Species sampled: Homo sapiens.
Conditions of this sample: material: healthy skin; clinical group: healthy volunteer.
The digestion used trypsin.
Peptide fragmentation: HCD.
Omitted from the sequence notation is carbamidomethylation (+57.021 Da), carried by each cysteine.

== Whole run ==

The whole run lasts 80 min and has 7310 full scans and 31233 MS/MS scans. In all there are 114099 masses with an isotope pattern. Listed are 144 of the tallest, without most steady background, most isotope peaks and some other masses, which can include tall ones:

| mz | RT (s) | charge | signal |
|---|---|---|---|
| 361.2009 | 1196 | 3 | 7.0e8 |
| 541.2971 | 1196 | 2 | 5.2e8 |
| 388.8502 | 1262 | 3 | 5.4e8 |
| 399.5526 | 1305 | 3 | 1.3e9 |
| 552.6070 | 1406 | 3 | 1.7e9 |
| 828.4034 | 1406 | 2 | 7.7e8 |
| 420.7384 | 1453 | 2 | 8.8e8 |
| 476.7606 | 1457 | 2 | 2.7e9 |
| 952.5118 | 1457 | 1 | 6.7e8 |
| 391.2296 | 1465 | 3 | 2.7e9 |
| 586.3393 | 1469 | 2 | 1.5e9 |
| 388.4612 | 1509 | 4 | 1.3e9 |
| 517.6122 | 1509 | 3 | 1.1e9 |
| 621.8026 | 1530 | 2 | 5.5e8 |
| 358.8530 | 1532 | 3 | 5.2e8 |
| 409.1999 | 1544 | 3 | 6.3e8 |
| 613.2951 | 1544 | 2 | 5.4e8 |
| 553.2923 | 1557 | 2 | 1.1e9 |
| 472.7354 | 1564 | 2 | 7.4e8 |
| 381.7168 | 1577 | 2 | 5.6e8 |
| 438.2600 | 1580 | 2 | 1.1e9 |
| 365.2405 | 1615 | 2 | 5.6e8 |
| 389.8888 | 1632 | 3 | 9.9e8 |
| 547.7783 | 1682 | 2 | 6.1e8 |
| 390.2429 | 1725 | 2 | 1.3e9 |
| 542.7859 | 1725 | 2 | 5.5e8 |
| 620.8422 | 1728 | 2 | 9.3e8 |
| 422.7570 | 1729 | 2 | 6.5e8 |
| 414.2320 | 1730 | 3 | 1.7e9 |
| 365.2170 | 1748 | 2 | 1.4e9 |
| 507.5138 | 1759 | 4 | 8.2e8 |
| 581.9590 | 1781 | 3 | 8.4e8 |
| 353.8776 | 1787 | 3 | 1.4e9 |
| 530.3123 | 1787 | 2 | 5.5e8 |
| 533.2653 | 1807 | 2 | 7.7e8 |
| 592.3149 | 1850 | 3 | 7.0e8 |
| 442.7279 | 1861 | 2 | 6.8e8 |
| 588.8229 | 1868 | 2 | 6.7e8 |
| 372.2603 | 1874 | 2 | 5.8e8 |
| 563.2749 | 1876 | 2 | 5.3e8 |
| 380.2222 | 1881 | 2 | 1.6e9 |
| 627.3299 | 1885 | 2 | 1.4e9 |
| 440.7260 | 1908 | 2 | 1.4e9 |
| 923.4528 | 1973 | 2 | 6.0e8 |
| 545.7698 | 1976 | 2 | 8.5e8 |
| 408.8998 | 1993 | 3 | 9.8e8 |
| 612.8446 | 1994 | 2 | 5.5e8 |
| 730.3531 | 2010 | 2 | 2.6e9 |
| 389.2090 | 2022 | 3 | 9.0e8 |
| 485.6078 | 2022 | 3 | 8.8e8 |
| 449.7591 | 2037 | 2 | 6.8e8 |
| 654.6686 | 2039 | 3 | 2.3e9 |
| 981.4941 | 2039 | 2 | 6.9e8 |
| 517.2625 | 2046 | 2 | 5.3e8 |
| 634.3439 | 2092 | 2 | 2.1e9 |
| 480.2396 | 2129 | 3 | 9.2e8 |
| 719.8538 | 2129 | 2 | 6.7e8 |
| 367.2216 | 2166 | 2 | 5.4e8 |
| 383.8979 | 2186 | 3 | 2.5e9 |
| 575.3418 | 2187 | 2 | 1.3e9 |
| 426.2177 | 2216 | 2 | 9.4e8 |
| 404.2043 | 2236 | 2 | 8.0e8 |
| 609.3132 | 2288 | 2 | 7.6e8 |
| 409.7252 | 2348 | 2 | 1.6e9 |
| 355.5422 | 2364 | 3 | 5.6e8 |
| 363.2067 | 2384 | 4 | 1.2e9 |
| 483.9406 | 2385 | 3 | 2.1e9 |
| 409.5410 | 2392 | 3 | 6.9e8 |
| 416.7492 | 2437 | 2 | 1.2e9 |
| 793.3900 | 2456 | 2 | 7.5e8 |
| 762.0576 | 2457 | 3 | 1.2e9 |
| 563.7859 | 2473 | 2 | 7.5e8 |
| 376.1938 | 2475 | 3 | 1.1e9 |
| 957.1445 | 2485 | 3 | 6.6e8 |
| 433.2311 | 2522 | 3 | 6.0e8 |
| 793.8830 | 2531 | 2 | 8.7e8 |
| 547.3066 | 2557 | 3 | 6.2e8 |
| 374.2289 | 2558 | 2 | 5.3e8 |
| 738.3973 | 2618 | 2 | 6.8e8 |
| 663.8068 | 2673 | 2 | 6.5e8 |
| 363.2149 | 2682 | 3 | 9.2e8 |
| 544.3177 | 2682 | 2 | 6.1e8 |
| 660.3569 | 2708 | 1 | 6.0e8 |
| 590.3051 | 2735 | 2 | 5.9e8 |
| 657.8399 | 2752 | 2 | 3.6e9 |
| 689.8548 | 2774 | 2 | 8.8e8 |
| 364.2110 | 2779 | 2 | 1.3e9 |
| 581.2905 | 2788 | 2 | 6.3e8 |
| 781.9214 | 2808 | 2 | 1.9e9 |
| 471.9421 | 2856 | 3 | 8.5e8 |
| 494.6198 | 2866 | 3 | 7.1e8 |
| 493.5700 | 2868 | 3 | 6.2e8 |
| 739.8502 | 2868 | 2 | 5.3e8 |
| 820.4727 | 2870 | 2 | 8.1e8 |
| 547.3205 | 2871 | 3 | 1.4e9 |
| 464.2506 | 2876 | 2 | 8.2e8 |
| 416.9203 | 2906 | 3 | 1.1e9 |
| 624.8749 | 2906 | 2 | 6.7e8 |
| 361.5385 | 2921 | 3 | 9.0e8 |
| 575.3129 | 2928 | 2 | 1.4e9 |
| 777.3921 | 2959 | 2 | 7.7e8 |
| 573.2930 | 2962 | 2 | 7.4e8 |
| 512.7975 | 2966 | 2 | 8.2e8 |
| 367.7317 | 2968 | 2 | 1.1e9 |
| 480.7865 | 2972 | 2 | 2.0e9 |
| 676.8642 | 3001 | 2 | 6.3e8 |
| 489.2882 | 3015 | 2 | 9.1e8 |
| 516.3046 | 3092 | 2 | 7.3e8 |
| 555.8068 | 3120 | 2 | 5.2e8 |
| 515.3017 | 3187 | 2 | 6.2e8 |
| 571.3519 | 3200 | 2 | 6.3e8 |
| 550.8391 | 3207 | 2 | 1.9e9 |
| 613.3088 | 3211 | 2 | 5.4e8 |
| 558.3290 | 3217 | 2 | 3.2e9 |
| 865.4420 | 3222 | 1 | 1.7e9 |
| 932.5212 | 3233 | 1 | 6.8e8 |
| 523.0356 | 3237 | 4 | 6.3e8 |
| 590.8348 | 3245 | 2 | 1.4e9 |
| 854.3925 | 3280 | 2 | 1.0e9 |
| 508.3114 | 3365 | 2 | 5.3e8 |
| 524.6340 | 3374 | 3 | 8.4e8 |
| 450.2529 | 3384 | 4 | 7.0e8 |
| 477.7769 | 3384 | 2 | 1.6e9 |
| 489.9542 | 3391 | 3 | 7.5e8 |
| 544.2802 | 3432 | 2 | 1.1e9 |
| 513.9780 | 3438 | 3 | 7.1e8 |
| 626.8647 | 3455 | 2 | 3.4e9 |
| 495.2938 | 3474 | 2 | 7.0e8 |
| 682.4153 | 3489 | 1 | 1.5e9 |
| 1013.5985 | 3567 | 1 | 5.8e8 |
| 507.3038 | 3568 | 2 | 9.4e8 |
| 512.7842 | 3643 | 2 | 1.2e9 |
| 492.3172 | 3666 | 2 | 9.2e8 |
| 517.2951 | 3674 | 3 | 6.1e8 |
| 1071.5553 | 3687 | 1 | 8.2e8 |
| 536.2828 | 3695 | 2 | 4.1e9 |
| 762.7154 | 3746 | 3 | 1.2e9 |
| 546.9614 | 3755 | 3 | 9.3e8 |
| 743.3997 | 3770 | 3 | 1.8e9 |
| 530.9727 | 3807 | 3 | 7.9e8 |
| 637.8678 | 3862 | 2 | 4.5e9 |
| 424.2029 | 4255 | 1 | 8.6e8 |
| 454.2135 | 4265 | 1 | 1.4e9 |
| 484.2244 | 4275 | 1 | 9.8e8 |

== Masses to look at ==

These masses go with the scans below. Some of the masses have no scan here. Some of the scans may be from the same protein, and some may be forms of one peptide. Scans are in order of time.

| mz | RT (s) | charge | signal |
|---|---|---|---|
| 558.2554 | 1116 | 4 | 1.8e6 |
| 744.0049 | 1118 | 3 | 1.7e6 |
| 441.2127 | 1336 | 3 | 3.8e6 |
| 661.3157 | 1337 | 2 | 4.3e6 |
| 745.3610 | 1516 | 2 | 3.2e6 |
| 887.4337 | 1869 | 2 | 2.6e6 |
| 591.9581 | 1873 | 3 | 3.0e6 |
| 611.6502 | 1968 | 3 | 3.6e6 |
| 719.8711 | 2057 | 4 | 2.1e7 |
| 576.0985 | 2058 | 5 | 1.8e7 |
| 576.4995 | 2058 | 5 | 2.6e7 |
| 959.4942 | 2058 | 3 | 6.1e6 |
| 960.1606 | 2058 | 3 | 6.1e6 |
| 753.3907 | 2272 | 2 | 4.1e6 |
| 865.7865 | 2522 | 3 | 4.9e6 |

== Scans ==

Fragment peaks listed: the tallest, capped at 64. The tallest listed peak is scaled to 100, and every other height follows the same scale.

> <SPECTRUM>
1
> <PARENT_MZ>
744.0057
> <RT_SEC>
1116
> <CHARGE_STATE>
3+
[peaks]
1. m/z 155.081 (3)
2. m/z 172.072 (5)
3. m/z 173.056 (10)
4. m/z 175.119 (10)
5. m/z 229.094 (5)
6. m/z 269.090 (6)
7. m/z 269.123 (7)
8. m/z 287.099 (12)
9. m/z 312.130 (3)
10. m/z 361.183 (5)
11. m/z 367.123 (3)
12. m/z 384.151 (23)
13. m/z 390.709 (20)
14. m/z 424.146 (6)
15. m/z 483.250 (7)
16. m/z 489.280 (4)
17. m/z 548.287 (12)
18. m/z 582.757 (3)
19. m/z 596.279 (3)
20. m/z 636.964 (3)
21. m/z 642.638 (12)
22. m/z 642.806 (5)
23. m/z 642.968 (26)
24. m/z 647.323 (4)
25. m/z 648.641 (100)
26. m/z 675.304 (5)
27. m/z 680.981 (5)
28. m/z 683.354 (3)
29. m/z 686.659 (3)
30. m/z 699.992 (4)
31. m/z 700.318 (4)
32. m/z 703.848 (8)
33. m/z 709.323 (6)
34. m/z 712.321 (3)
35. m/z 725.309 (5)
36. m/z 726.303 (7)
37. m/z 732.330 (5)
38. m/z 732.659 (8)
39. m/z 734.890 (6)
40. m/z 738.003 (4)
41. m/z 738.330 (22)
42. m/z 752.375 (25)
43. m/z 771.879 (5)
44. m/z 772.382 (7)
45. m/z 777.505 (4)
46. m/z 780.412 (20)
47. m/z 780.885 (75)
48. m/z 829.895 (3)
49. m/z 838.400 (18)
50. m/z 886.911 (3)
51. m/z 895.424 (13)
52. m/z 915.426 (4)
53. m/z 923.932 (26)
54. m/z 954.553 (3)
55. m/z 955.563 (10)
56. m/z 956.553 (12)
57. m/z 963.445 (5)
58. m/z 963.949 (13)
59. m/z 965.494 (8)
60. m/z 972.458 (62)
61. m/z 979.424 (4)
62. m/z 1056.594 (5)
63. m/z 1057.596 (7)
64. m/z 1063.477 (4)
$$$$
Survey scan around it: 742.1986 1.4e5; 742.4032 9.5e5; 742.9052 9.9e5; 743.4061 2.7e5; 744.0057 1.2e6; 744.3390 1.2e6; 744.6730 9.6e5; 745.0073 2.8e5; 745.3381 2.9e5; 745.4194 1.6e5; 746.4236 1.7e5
Sequence: DGNPGNDGPP(+15.99)GRDGQPGHKGER
Confidence: fairly high, 90%
Protein: Collagen alpha-2(I) chain (COL1A2, P08123)
Fragment annotation:
| m/z | ion |
|---|---|
| 155.081 | internal-PG |
| 172.072 | internal-GN |
| 173.056 | b2 |
| 175.119 | y1 |
| 269.090 | b3-H2O |
| 269.123 | internal-GNP |
| 287.099 | b3 |
| 361.183 | y3 |
| 367.123 | b4-NH3 |
| 384.151 | b4 |
| 390.709 | y7²⁺ |
| 424.146 | b5-NH3 |
| 483.250 | y9²⁺ |
| 489.280 | y4 |
| 596.279 | internal-PP(+15.99)GRDG |
| 647.323 | y12²⁺ |
| 648.641 | y19³⁺ |
| 683.354 | y6 |
| 686.659 | y20³⁺ |
| 703.848 | y13²⁺ |
| 738.003 | parent-H2O³⁺ |
| 738.330 | parent-NH3³⁺ |
| 752.375 | y14²⁺ |
| 771.879 | y15-H2O²⁺ |
| 772.382 | y15-H2O²⁺ M+1 |
| 780.412 | y7 |
| 780.885 | y15²⁺ |
| 838.400 | y16²⁺ |
| 886.911 | y17-NH3²⁺ |
| 895.424 | y17²⁺ |
| 915.426 | y18-NH3²⁺ |
| 923.932 | y18²⁺ |
| 963.445 | y19-H2O²⁺ |
| 963.949 | y19-NH3²⁺ |
| 965.494 | y9 |
| 972.458 | y19²⁺ |

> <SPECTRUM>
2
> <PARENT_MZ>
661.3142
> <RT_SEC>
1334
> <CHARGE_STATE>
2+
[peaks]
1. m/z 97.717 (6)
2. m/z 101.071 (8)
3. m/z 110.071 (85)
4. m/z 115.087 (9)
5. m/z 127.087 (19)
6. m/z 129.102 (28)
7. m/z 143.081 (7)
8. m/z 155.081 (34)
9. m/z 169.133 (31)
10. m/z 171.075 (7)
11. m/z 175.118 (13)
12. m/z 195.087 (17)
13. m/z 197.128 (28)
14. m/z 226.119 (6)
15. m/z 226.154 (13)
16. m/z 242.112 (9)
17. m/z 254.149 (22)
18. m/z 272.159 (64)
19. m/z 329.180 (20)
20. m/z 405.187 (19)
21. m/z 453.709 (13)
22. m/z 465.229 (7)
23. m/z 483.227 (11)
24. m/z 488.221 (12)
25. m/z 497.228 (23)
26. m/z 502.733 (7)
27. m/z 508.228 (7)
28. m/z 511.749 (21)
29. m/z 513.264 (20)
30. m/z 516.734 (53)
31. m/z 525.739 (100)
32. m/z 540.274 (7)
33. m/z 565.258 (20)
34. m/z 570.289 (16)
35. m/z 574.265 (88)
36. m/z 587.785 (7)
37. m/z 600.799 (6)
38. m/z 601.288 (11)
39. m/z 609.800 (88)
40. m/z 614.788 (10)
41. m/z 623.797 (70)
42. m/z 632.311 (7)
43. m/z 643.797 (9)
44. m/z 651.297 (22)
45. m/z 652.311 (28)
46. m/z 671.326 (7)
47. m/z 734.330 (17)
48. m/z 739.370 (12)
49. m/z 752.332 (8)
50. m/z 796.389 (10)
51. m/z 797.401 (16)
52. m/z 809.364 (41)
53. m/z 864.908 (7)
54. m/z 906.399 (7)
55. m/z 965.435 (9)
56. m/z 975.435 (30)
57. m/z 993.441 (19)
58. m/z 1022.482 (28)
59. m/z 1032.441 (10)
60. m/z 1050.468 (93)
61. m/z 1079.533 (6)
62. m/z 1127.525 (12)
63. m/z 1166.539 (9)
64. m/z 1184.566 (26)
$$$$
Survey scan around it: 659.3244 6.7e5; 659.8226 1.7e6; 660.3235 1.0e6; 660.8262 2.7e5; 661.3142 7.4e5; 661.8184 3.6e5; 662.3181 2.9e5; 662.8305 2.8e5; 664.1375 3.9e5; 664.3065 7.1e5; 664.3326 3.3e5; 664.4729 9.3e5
Sequence: HGNRGETGPSGPVG
Confidence: high, 99%
Protein: Collagen alpha-2(I) chain (COL1A2, P08123)
Fragment annotation:
| m/z | ion |
|---|---|
| 110.071 | immonium H |
| 127.087 | internal-GP-CO |
| 155.081 | internal-GP |
| 169.133 | internal-PV-CO |
| 195.087 | b2 |
| 197.128 | internal-PV |
| 242.112 | internal-GPS |
| 254.149 | y3-H2O |
| 272.159 | y3 |
| 329.180 | y4 |
| 405.187 | b8²⁺ |
| 453.709 | b9²⁺ |
| 465.229 | b4 |
| 488.221 | b10-H2O²⁺ |
| 497.228 | b10²⁺ |
| 513.264 | y6 |
| 516.734 | b11-H2O²⁺ |
| 525.739 | b11²⁺ |
| 565.258 | b12-H2O²⁺ |
| 570.289 | y7 |
| 574.265 | b12²⁺ |
| 614.788 | b13-H2O²⁺ |
| 623.797 | b13²⁺ |
| 651.297 | b6 |
| 652.311 | parent-H2O²⁺ |
| 671.326 | y8 |
| 734.330 | b7-H2O |
| 752.332 | b7 |
| 809.364 | b8 |
| 975.435 | b10-H2O |
| 993.441 | b10 |
| 1032.441 | b11-H2O |
| 1050.468 | b11 |
| 1127.525 | y12 |
| 1166.539 | y13-H2O |
| 1184.566 | y13 |

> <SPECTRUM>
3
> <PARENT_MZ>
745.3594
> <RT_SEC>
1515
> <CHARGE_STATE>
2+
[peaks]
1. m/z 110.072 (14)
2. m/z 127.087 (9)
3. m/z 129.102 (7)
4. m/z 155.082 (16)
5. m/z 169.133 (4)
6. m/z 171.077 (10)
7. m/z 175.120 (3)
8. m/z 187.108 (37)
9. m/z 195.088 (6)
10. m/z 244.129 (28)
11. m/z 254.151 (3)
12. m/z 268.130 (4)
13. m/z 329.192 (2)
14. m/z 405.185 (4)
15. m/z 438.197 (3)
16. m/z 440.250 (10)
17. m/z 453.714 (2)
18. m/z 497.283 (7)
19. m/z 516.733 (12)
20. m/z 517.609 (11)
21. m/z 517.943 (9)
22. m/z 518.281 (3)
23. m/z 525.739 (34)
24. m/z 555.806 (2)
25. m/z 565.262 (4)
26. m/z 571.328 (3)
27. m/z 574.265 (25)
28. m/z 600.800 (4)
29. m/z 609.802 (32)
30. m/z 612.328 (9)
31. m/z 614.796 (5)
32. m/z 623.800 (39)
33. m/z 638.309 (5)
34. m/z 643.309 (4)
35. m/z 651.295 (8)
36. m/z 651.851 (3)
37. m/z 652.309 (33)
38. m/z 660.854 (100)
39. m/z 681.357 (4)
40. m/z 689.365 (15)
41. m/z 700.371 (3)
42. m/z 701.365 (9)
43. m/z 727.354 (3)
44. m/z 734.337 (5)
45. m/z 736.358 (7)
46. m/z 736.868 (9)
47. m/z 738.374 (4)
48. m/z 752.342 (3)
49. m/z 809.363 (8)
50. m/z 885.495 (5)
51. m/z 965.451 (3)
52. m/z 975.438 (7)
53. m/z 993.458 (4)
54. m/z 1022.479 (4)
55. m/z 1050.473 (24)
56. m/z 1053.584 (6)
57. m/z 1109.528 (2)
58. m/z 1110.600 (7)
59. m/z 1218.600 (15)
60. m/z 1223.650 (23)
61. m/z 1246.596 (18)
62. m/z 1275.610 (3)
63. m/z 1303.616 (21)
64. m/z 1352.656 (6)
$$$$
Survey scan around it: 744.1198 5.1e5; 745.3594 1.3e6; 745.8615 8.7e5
Compared with scan 2, this peptide measures about 168.09 Da heavier. Recurring here: that scan's b8, b8²⁺, b9²⁺, b10, b11, b11²⁺, b12²⁺ and b13²⁺. Shifted by that mass: scan 2's y3 to 440.250 (y5 here), y6 to 681.357 (y8 here), y7 to 738.374 (y9 here), y13 to 1352.656 (y15 here).
Sequence: HGNRGETGPSGPVGPA
Confidence: high, 99%
Protein: Collagen alpha-2(I) chain (COL1A2, P08123)
Fragment annotation:
| m/z | ion |
|---|---|
| 110.072 | immonium H |
| 127.087 | internal-GP-CO |
| 155.082 | internal-GP |
| 187.108 | y2 |
| 195.088 | b2 |
| 244.129 | y3 |
| 254.151 | internal-GPV |
| 405.185 | b8²⁺ |
| 440.250 | y5 |
| 453.714 | b9²⁺ |
| 516.733 | b11-H2O²⁺ |
| 525.739 | b11²⁺ |
| 565.262 | b12-H2O²⁺ |
| 574.265 | b12²⁺ |
| 614.796 | b13-H2O²⁺ |
| 623.800 | b13²⁺ |
| 643.309 | b14-H2O²⁺ |
| 651.295 | b6 |
| 652.309 | b14²⁺ |
| 681.357 | y8 |
| 734.337 | b7-H2O |
| 736.358 | parent-H2O²⁺ |
| 738.374 | y9 |
| 752.342 | b7 |
| 809.363 | b8 |
| 965.451 | a10 |
| 975.438 | b10-H2O |
| 993.458 | b10 |
| 1022.479 | a11 |
| 1050.473 | b11 |
| 1218.600 | a13 |
| 1246.596 | b13 |
| 1275.610 | a14 |
| 1303.616 | b14 |
| 1352.656 | y15 |

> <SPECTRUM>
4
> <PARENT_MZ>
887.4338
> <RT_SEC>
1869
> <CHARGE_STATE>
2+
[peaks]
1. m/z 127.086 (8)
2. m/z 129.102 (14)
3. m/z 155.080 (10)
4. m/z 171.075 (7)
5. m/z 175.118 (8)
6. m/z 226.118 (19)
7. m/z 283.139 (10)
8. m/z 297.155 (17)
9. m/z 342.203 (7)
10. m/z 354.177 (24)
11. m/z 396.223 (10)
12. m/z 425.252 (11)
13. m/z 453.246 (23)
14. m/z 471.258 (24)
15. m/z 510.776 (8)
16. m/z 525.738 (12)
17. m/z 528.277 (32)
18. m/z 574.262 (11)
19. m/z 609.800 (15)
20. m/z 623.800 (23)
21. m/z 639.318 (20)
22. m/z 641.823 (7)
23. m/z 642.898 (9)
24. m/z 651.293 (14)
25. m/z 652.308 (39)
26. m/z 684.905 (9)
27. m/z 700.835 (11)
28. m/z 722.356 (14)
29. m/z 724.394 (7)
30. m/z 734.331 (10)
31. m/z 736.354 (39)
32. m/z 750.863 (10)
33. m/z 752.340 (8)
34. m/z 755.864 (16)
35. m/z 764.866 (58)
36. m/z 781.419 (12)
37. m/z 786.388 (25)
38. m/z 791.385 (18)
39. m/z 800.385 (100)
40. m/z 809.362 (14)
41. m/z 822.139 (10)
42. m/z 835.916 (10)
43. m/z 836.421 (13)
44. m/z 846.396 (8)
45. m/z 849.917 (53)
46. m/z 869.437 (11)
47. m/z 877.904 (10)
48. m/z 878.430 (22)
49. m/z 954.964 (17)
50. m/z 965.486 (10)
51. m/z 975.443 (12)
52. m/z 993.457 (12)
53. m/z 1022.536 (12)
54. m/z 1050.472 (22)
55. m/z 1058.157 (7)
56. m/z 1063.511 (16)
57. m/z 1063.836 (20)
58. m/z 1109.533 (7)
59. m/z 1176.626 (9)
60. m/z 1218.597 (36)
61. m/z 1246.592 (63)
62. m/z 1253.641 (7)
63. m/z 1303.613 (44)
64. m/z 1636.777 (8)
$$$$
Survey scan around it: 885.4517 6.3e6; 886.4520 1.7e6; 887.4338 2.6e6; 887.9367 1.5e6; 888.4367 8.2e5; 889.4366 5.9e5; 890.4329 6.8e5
Against scan 3, the neutral mass is about 284.15 Da heavier. The peaks in common include scan 3's b10, b11, b11²⁺, b12²⁺, b13, b13²⁺, b14 and b14²⁺. Shifted by that mass: that scan's y2 to 471.258 (y6 here), y3 to 528.277 (y7 here), y5 to 724.394 (y9 here), y9 to 1022.536 (y13 here).
Sequence: HGNRGETGPSGPVGPAGAVG
Confidence: high, 99%
Protein: Collagen alpha-2(I) chain (COL1A2, P08123)
Fragment annotation:
| m/z | ion |
|---|---|
| 127.086 | internal-GP-CO |
| 155.080 | internal-GP |
| 226.118 | internal-GPA |
| 283.139 | internal-GPAG |
| 297.155 | internal-PAGA |
| 396.223 | internal-PAGAV |
| 471.258 | y6 |
| 525.738 | b11²⁺ |
| 528.277 | y7 |
| 574.262 | b12²⁺ |
| 623.800 | b13²⁺ |
| 651.293 | b6 |
| 652.308 | b14²⁺ |
| 700.835 | b15²⁺ |
| 724.394 | y9 |
| 734.331 | b7-H2O |
| 736.354 | b16²⁺ |
| 752.340 | b7 |
| 755.864 | b17-H2O²⁺ |
| 764.866 | b17²⁺ |
| 781.419 | y10 |
| 791.385 | b18-H2O²⁺ |
| 800.385 | b18²⁺ |
| 809.362 | b8 |
| 849.917 | b19²⁺ |
| 878.430 | parent-H2O²⁺ |
| 975.443 | b10-H2O |
| 993.457 | b10 |
| 1022.536 | y13 |
| 1050.472 | b11 |
| 1218.597 | a13 |
| 1246.592 | b13 |
| 1303.613 | b14 |

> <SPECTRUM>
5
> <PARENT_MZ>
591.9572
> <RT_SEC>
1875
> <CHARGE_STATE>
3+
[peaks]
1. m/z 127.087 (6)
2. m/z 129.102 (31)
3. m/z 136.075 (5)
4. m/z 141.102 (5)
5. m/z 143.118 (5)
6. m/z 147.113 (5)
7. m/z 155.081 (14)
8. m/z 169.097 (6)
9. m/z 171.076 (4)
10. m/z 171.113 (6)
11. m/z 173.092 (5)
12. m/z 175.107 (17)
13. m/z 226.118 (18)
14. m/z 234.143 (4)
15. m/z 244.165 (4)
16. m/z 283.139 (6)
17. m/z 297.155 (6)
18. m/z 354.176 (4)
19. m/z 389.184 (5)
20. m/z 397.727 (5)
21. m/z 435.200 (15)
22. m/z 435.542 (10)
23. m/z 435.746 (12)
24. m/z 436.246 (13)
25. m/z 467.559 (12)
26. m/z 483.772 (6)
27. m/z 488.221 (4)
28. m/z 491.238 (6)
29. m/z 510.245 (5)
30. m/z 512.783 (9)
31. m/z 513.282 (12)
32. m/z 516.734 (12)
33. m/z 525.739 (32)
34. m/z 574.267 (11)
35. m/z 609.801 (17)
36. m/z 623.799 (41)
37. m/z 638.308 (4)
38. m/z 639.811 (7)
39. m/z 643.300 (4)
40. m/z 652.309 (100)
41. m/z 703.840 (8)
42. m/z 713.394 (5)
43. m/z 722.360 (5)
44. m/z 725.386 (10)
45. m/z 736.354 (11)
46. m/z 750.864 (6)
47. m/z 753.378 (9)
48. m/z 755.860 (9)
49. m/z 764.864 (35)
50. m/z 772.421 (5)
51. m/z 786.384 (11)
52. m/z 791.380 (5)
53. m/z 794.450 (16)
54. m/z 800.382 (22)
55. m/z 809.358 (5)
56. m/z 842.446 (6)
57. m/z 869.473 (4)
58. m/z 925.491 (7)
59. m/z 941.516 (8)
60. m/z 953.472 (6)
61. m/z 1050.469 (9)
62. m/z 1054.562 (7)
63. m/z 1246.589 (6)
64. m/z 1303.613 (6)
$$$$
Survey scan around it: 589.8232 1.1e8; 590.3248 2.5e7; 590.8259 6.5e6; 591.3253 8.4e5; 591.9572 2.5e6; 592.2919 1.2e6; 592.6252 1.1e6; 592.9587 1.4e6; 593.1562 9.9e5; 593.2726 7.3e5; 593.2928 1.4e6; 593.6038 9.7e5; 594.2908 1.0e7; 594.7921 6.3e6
Same neutral mass as scan 4, at another charge and at about the same time. Shared peaks include that scan's b12²⁺, b13, b13²⁺, b14, b14²⁺, b16²⁺, b17²⁺ and b18²⁺.
Sequence: HGNRGETGPSGPVGPAGAVG
Confidence: fairly high, 90%
Protein: Collagen alpha-2(I) chain (COL1A2, P08123)
Fragment annotation:
| m/z | ion |
|---|---|
| 127.087 | internal-GP-CO |
| 141.102 | internal-PA-CO |
| 143.118 | internal-AV-CO |
| 155.081 | internal-GP |
| 169.097 | internal-PA |
| 171.113 | internal-AV |
| 175.107 | y2 |
| 226.118 | internal-GPA |
| 283.139 | internal-GPAG |
| 297.155 | internal-PAGA |
| 488.221 | b10-H2O²⁺ |
| 516.734 | b11-H2O²⁺ |
| 525.739 | b11²⁺ |
| 574.267 | b12²⁺ |
| 623.799 | b13²⁺ |
| 643.300 | b14-H2O²⁺ |
| 652.309 | b14²⁺ |
| 736.354 | b16²⁺ |
| 755.860 | b17-H2O²⁺ |
| 764.864 | b17²⁺ |
| 791.380 | b18-H2O²⁺ |
| 800.382 | b18²⁺ |
| 809.358 | b8 |
| 1050.469 | b11 |
| 1246.589 | b13 |
| 1303.613 | b14 |

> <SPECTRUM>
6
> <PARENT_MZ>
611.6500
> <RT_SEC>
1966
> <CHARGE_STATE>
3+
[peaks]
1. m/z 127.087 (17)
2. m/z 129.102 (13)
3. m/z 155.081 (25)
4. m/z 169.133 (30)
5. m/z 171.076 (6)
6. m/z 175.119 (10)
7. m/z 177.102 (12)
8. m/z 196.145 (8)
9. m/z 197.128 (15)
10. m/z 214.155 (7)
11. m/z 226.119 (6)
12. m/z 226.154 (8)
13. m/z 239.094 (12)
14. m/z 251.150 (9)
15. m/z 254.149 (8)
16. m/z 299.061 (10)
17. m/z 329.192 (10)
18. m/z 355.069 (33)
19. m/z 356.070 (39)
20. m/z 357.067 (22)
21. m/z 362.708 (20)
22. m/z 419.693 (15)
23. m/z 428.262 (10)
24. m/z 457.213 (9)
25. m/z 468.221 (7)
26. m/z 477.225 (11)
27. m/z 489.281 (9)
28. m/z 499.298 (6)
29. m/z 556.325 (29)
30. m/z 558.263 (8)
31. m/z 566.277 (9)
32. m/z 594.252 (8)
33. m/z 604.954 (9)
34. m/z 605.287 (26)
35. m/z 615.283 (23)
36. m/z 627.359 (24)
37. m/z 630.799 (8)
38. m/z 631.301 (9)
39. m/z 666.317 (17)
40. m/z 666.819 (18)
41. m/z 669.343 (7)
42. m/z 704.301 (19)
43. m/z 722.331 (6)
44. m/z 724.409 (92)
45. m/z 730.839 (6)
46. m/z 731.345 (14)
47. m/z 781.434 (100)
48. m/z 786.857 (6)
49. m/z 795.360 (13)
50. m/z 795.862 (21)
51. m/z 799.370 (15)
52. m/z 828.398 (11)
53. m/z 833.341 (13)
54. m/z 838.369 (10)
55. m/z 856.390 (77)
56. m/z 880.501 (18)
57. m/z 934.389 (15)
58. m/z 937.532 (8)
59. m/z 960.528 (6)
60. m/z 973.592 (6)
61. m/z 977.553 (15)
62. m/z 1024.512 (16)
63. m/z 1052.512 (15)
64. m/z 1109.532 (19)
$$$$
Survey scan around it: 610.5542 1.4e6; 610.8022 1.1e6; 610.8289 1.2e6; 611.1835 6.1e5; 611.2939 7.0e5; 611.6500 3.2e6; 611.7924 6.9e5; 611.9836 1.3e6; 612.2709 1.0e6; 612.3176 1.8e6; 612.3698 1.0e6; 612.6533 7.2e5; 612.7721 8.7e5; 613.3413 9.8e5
Sequence: NRGETGPSGPVGPAGAVGPR
Confidence: high, 99%
Protein: Collagen alpha-2(I) chain (COL1A2, P08123)
Fragment annotation:
| m/z | ion |
|---|---|
| 127.087 | internal-GP-CO |
| 155.081 | internal-GP |
| 169.133 | internal-PV-CO |
| 175.119 | y1 |
| 197.128 | internal-PV |
| 226.119 | internal-GPA |
| 254.149 | internal-GPV |
| 329.192 | y3 |
| 362.708 | y8²⁺ |
| 419.693 | b9-H2O²⁺ |
| 428.262 | y4 |
| 457.213 | b4 |
| 468.221 | b10-H2O²⁺ |
| 477.225 | b10²⁺ |
| 489.281 | y11²⁺ |
| 499.298 | y5 |
| 556.325 | y6 |
| 558.263 | b5 |
| 615.283 | b6 |
| 627.359 | y7 |
| 630.799 | b14-NH3²⁺ |
| 631.301 | b14-NH3²⁺ M+1 |
| 724.409 | y8 |
| 781.434 | y9 |
| 799.370 | b8 |
| 828.398 | a9 |
| 856.390 | b9 |
| 880.501 | y10 |
| 960.528 | y11-NH3 |
| 977.553 | y11 |
| 1024.512 | a11 |
| 1052.512 | b11 |
| 1109.532 | b12 |

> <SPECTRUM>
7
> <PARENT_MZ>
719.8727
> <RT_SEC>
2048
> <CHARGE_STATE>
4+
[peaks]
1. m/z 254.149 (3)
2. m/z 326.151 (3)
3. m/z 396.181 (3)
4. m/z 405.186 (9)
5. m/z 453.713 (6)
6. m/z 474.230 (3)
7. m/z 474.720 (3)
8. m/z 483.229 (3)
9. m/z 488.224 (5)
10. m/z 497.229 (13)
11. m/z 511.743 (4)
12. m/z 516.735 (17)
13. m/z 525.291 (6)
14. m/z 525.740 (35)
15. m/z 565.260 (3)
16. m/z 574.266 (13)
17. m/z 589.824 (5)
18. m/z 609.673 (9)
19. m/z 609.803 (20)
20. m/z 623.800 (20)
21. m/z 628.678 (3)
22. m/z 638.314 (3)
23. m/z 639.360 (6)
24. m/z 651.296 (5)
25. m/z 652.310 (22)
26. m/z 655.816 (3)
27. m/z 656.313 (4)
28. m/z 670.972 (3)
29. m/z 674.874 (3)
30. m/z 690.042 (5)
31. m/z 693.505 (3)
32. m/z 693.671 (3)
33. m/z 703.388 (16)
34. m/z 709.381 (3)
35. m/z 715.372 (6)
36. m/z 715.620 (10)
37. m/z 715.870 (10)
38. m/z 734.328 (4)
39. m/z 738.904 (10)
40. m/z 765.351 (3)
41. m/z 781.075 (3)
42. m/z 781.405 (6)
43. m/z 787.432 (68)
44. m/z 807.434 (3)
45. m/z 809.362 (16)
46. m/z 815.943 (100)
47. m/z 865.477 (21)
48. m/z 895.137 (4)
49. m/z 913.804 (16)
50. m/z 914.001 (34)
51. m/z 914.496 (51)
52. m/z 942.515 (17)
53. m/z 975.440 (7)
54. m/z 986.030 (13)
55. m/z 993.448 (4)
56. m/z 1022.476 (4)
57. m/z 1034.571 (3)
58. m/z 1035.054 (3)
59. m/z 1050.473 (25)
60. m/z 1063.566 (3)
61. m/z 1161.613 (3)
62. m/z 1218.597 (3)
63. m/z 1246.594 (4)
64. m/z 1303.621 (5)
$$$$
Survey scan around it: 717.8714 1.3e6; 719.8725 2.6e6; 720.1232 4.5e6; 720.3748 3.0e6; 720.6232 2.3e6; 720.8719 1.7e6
Against scan 4, this peptide measures about 1102.61 Da heavier. Recurring here: scan 4's b10, b11, b11²⁺, b12²⁺, b13, b13²⁺, b14 and b14²⁺.
Sequence: HGNRGETGPSGPVGPAGAVGPRGPSGPQGIR
Confidence: fairly high, 90%
Protein: Collagen alpha-2(I) chain (COL1A2, P08123)
Fragment annotation:
| m/z | ion |
|---|---|
| 254.149 | internal-GPV |
| 326.151 | b6²⁺ |
| 396.181 | b8-H2O²⁺ |
| 405.186 | b8²⁺ |
| 453.713 | b9²⁺ |
| 488.224 | b10-H2O²⁺ |
| 497.229 | b10²⁺ |
| 516.735 | b11-H2O²⁺ |
| 525.291 | y17³⁺ |
| 525.740 | b11²⁺ |
| 565.260 | b12-H2O²⁺ |
| 574.266 | b12²⁺ |
| 589.824 | y12²⁺ |
| 609.673 | y20³⁺ |
| 623.800 | b13²⁺ |
| 628.678 | y21³⁺ |
| 639.360 | y13²⁺ |
| 651.296 | b6 |
| 652.310 | b14²⁺ |
| 674.874 | y14²⁺ |
| 690.042 | y23³⁺ |
| 703.388 | y15²⁺ |
| 715.372 | parent-H2O⁴⁺ |
| 715.620 | parent-NH3⁴⁺ |
| 715.870 | parent-NH3⁴⁺ M+1 |
| 734.328 | b7-H2O |
| 738.904 | y16²⁺ |
| 787.432 | y17²⁺ |
| 807.434 | y18-NH3²⁺ |
| 809.362 | b8 |
| 815.943 | y18²⁺ |
| 865.477 | y19²⁺ |
| 913.804 | y30³⁺ |
| 914.001 | y20²⁺ |
| 914.496 | y20²⁺ M+1 |
| 942.515 | y21²⁺ |
| 975.440 | b10-H2O |
| 986.030 | y22²⁺ |
| 993.448 | b10 |
| 1022.476 | a11 |
| 1050.473 | b11 |
| 1161.613 | y12-NH3 |
| 1218.597 | a13 |
| 1246.594 | b13 |
| 1303.621 | b14 |

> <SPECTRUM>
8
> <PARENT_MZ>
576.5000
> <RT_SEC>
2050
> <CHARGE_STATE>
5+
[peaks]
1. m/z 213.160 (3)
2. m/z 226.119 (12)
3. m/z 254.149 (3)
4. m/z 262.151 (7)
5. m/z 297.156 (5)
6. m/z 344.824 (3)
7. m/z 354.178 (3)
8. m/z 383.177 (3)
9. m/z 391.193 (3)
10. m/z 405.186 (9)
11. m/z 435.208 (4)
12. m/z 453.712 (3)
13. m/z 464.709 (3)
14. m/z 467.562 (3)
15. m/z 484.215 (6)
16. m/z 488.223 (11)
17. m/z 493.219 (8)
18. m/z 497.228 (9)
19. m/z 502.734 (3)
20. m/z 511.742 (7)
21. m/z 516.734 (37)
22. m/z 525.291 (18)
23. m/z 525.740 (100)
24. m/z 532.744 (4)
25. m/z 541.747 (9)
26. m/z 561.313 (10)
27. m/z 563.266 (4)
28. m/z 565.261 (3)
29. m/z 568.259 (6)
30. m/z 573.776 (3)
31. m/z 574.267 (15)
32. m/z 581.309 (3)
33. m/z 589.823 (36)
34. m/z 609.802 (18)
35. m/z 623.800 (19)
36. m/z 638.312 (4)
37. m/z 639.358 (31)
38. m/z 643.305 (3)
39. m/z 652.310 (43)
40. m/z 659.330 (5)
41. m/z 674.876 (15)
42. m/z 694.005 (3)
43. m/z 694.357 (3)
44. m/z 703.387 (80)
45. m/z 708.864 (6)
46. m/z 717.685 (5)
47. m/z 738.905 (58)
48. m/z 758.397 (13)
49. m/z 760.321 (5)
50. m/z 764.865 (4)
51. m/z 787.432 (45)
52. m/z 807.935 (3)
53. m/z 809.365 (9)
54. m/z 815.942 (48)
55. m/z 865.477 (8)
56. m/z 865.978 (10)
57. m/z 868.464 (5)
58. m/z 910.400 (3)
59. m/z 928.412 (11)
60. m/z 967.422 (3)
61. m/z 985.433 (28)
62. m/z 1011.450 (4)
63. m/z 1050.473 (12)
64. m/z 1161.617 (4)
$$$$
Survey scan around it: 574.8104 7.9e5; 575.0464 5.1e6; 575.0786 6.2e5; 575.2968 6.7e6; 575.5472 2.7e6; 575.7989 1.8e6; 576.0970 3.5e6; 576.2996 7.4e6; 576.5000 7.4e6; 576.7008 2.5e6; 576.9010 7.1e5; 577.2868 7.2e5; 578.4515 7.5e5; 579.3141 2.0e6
Sequence: HGNRGETGPSGPVGPAGAVGPRGPSGPQGIR with an M+2 precursor
Confidence: fairly high, 90%
Protein: Collagen alpha-2(I) chain (COL1A2, P08123)
Fragment annotation:
| m/z | ion |
|---|---|
| 226.119 | internal-PQ |
| 254.149 | internal-GPV |
| 297.156 | internal-PAGA |
| 383.177 | b12³⁺ |
| 405.186 | b8²⁺ |
| 435.208 | b14³⁺ |
| 453.712 | b9²⁺ |
| 467.562 | b15³⁺ |
| 488.223 | b10-H2O²⁺ |
| 497.228 | b10²⁺ |
| 516.734 | b11-H2O²⁺ |
| 525.291 | y17³⁺ |
| 525.740 | b11²⁺ |
| 561.313 | y11²⁺ |
| 565.261 | b12-H2O²⁺ |
| 574.267 | b12²⁺ |
| 581.309 | y12-NH3²⁺ |
| 589.823 | y12²⁺ |
| 623.800 | b13²⁺ |
| 639.358 | y13²⁺ |
| 643.305 | b14-H2O²⁺ |
| 652.310 | b14²⁺ |
| 674.876 | y14²⁺ |
| 703.387 | y15²⁺ |
| 738.905 | y16²⁺ |
| 764.865 | b17²⁺ |
| 787.432 | y17²⁺ |
| 809.365 | b8 |
| 815.942 | y18²⁺ |
| 865.477 | y19²⁺ |
| 865.978 | y19²⁺ M+1 |
| 868.464 | y9 |
| 1050.473 | b11 |
| 1161.617 | y12-NH3 |

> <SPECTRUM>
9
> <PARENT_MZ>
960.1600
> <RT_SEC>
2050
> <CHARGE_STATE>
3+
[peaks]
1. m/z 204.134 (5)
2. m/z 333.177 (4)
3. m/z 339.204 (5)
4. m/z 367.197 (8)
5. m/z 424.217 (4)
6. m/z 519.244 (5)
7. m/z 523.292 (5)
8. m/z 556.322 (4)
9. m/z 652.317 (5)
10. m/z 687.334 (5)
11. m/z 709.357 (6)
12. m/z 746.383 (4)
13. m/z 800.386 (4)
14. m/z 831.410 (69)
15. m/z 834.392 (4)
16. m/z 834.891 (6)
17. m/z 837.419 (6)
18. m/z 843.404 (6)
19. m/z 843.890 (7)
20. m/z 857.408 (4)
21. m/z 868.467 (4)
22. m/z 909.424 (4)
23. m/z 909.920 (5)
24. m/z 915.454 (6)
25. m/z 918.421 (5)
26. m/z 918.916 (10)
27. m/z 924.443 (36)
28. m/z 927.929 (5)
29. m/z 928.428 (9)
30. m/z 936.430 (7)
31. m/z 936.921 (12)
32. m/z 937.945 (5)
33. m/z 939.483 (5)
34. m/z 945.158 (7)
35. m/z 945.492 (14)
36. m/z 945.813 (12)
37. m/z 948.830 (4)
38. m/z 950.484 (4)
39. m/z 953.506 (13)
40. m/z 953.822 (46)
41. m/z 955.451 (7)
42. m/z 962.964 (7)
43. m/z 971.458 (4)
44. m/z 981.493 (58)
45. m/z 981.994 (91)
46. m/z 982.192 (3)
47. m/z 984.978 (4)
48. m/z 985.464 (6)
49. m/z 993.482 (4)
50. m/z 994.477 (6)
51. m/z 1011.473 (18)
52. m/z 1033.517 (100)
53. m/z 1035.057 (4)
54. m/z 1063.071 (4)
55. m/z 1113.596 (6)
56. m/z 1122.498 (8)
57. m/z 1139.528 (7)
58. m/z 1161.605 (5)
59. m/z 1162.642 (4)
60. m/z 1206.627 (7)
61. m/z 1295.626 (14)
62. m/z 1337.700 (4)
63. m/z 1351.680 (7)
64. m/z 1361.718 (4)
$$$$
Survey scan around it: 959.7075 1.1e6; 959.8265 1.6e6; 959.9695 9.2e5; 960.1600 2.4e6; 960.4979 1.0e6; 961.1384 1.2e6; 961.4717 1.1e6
Sequence: HGNRGETGPSGPVGPAGAVGPRGPSGPQGIR with an M+2 precursor
Confidence: fairly high, 90%
Protein: Collagen alpha-2(I) chain (COL1A2, P08123)
Fragment annotation:
| m/z | ion |
|---|---|
| 652.317 | b14²⁺ |
| 800.386 | b18²⁺ |
| 868.467 | y9 |
| 953.822 | parent-NH3³⁺ |
| 1033.517 | b23²⁺ |
| 1063.071 | y24²⁺ |
| 1113.596 | y25²⁺ |
| 1206.627 | y27²⁺ |
| 1351.680 | b30²⁺ |

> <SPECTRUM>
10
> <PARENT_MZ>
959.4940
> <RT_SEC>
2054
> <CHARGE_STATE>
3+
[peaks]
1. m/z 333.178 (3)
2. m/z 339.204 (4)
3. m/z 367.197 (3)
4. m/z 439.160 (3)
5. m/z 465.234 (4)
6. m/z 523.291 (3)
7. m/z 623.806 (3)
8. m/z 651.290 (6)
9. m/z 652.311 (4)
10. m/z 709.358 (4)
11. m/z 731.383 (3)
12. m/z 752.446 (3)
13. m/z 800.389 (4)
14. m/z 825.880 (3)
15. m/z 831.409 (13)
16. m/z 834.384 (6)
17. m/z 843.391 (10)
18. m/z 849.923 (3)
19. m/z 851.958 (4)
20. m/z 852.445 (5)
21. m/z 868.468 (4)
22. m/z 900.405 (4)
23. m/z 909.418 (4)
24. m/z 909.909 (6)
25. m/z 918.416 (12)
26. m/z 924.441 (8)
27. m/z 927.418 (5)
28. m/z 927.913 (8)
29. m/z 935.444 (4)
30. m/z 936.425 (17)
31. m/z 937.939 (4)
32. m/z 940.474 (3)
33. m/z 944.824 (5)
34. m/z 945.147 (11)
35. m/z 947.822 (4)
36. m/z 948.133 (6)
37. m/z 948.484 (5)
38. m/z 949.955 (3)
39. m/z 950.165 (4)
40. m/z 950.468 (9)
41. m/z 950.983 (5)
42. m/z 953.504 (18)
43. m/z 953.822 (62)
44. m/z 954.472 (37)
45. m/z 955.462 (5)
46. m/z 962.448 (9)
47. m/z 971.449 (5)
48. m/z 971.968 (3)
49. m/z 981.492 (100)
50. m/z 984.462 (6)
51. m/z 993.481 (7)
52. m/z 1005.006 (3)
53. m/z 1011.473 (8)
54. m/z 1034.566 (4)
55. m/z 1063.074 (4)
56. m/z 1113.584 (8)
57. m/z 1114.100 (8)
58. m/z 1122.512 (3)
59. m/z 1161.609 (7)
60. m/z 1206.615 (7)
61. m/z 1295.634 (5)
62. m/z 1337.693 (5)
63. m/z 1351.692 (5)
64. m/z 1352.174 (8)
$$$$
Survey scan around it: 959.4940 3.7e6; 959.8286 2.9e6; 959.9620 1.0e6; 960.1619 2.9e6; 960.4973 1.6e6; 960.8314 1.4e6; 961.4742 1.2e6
Same neutral mass as scan 7, at another charge and at about the same time. The peaks in common include that scan's b6, b13²⁺ and b14²⁺.
Sequence: HGNRGETGPSGPVGPAGAVGPRGPSGPQGIR
Confidence: fairly high, 90%
Protein: Collagen alpha-2(I) chain (COL1A2, P08123)
Fragment annotation:
| m/z | ion |
|---|---|
| 465.234 | b4 |
| 623.806 | b13²⁺ |
| 651.290 | b6 |
| 652.311 | b14²⁺ |
| 800.389 | b18²⁺ |
| 849.923 | b19²⁺ |
| 868.468 | y9 |
| 953.504 | parent-H2O³⁺ |
| 953.822 | parent-NH3³⁺ |
| 1005.006 | b22²⁺ |
| 1034.566 | y23²⁺ |
| 1063.074 | y24²⁺ |
| 1113.584 | y25²⁺ |
| 1161.609 | y12-NH3 |
| 1206.615 | y27²⁺ |
| 1351.692 | b30²⁺ |

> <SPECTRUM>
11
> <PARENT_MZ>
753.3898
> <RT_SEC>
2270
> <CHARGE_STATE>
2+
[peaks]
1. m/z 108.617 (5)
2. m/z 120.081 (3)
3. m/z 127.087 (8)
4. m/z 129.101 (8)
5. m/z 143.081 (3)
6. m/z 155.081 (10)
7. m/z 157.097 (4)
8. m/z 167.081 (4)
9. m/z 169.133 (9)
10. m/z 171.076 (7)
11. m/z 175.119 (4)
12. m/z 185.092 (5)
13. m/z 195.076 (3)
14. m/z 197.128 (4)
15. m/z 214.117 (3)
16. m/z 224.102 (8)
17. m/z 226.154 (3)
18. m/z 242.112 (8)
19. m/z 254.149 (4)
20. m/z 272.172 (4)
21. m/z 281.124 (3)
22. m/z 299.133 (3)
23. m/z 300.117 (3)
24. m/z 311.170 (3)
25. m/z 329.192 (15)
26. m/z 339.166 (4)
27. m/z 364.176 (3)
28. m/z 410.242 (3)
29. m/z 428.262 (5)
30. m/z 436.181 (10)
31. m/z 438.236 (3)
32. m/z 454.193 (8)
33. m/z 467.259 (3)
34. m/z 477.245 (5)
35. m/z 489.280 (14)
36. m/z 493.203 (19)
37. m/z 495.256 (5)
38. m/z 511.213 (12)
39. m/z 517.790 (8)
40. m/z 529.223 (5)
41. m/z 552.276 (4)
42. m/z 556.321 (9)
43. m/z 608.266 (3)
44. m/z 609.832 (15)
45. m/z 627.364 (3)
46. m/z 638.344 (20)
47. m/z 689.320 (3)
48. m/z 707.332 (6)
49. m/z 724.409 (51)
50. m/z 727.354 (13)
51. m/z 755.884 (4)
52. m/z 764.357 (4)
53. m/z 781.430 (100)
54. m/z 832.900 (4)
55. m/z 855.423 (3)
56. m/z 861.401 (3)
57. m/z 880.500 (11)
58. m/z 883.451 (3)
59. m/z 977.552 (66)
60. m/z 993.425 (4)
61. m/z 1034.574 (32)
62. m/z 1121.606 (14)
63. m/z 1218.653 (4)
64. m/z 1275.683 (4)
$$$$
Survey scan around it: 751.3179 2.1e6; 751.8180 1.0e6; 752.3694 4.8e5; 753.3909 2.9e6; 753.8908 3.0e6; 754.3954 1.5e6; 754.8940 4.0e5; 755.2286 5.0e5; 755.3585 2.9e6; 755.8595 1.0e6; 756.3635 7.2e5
Relative to scan 6, the neutral mass is about 327.16 Da lighter. Shared peaks include that scan's y3, y4, y6, y8, y9, y10, y11 and y11²⁺. Shifted by that mass: scan 6's b9 to 529.223 (b6 here).
Sequence: ETGPSGPVGPAGAVGPR
Confidence: high, 99%
Protein: Collagen alpha-2(I) chain (COL1A2, P08123)
Fragment annotation:
| m/z | ion |
|---|---|
| 127.087 | internal-GP-CO |
| 129.101 | internal-VG-CO |
| 155.081 | internal-GP |
| 157.097 | internal-VG |
| 167.081 | internal-PS-H2O |
| 169.133 | internal-PV-CO |
| 175.119 | y1 |
| 185.092 | internal-PS |
| 197.128 | internal-PV |
| 224.102 | internal-GPS-H2O |
| 242.112 | internal-GPS |
| 254.149 | internal-GPV |
| 272.172 | y2 |
| 299.133 | internal-GPSG |
| 311.170 | internal-GPVG |
| 329.192 | y3 |
| 339.166 | internal-PSGP |
| 428.262 | y4 |
| 438.236 | internal-PSGPV |
| 454.193 | b5-H2O |
| 489.280 | y11²⁺ |
| 495.256 | internal-PSGPVG |
| 511.213 | b6-H2O |
| 517.790 | y12²⁺ |
| 529.223 | b6 |
| 556.321 | y6 |
| 608.266 | b7-H2O |
| 609.832 | y14²⁺ |
| 638.344 | y15²⁺ |
| 707.332 | b8-H2O |
| 724.409 | y8 |
| 764.357 | b9-H2O |
| 781.430 | y9 |
| 880.500 | y10 |
| 977.552 | y11 |
| 1034.574 | y12 |
| 1121.606 | y13 |
| 1218.653 | y14 |
| 1275.683 | y15 |

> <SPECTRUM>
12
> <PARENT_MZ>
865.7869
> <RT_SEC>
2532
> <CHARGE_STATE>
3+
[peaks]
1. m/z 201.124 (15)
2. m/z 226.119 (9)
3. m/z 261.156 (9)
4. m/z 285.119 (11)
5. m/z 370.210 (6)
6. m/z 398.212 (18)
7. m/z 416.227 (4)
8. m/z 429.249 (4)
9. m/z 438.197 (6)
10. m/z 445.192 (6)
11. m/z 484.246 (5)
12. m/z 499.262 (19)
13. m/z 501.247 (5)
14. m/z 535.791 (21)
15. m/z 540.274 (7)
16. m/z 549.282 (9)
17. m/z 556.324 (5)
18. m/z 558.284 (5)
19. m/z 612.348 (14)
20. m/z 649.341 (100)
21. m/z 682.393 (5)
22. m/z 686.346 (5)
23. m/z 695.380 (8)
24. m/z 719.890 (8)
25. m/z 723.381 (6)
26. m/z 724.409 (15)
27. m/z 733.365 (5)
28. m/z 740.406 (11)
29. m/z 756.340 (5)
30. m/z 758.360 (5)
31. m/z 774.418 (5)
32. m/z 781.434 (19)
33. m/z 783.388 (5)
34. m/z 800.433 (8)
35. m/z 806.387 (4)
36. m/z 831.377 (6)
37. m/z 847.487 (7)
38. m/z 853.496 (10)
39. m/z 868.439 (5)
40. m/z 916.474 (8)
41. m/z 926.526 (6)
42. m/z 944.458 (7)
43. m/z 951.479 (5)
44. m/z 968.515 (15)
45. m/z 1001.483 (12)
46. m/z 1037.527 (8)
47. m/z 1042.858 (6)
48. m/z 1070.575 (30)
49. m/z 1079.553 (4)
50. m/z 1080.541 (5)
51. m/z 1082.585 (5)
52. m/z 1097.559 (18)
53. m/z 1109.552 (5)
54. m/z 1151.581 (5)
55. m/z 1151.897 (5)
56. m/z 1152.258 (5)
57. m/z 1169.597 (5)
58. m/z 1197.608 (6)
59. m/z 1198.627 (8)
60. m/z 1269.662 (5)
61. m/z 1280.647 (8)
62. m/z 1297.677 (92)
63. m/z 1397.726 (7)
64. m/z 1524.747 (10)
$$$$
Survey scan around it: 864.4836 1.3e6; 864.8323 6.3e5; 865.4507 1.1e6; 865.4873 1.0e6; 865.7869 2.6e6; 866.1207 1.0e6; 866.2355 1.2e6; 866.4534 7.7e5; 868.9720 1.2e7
Sequence: GERGYPGNIGPVGAAGAPGPHGPVGPAGK with an M+1 precursor
Confidence: fairly high, 90%
Protein: Collagen alpha-2(I) chain (COL1A2, P08123)
Fragment annotation:
| m/z | ion |
|---|---|
| 429.249 | y5 |
| 501.247 | b10²⁺ |
| 535.791 | y12²⁺ |
| 682.393 | y8 |
| 831.377 | b8 |
| 944.458 | b9 |
| 1001.483 | b10 |
| 1070.575 | y12 |
| 1080.541 | b11-H2O |
| 1151.581 | b26-H2O²⁺ |
| 1197.608 | b12 |
| 1198.627 | y14 |
| 1269.662 | y15 |
| 1397.726 | y17 |
| 1524.747 | b17 |

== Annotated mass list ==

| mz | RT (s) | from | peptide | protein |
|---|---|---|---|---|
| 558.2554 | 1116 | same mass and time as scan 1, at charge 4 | DGNPGNDGPP(+15.99)GRDGQPGHKGER | COL1A2 |
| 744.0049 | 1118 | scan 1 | DGNPGNDGPP(+15.99)GRDGQPGHKGER | COL1A2 |
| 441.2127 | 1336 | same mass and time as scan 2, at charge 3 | HGNRGETGPSGPVG | COL1A2 |
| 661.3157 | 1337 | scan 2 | HGNRGETGPSGPVG | COL1A2 |
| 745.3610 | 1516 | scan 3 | HGNRGETGPSGPVGPA | COL1A2 |
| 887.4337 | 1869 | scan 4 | HGNRGETGPSGPVGPAGAVG | COL1A2 |
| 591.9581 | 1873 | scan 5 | HGNRGETGPSGPVGPAGAVG | COL1A2 |
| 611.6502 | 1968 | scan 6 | NRGETGPSGPVGPAGAVGPR | COL1A2 |
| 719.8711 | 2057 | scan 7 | HGNRGETGPSGPVGPAGAVGPRGPSGPQGIR | COL1A2 |
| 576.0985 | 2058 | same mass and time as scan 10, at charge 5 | HGNRGETGPSGPVGPAGAVGPRGPSGPQGIR | COL1A2 |
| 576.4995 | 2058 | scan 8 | HGNRGETGPSGPVGPAGAVGPRGPSGPQGIR with an M+2 precursor | COL1A2 |
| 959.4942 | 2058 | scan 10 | HGNRGETGPSGPVGPAGAVGPRGPSGPQGIR | COL1A2 |
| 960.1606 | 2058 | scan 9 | HGNRGETGPSGPVGPAGAVGPRGPSGPQGIR with an M+2 precursor | COL1A2 |
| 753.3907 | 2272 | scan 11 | ETGPSGPVGPAGAVGPR | COL1A2 |
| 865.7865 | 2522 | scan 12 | GERGYPGNIGPVGAAGAPGPHGPVGPAGK with an M+1 precursor | COL1A2 |

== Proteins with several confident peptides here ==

- Scans 1, 2, 3, 4, 5, 6, 7, 8, 9, 10, 11 and 12: 8 peptides of Collagen alpha-2(I) chain (COL1A2, P08123). These scans cover residues 927-1005 of its 1366 residues.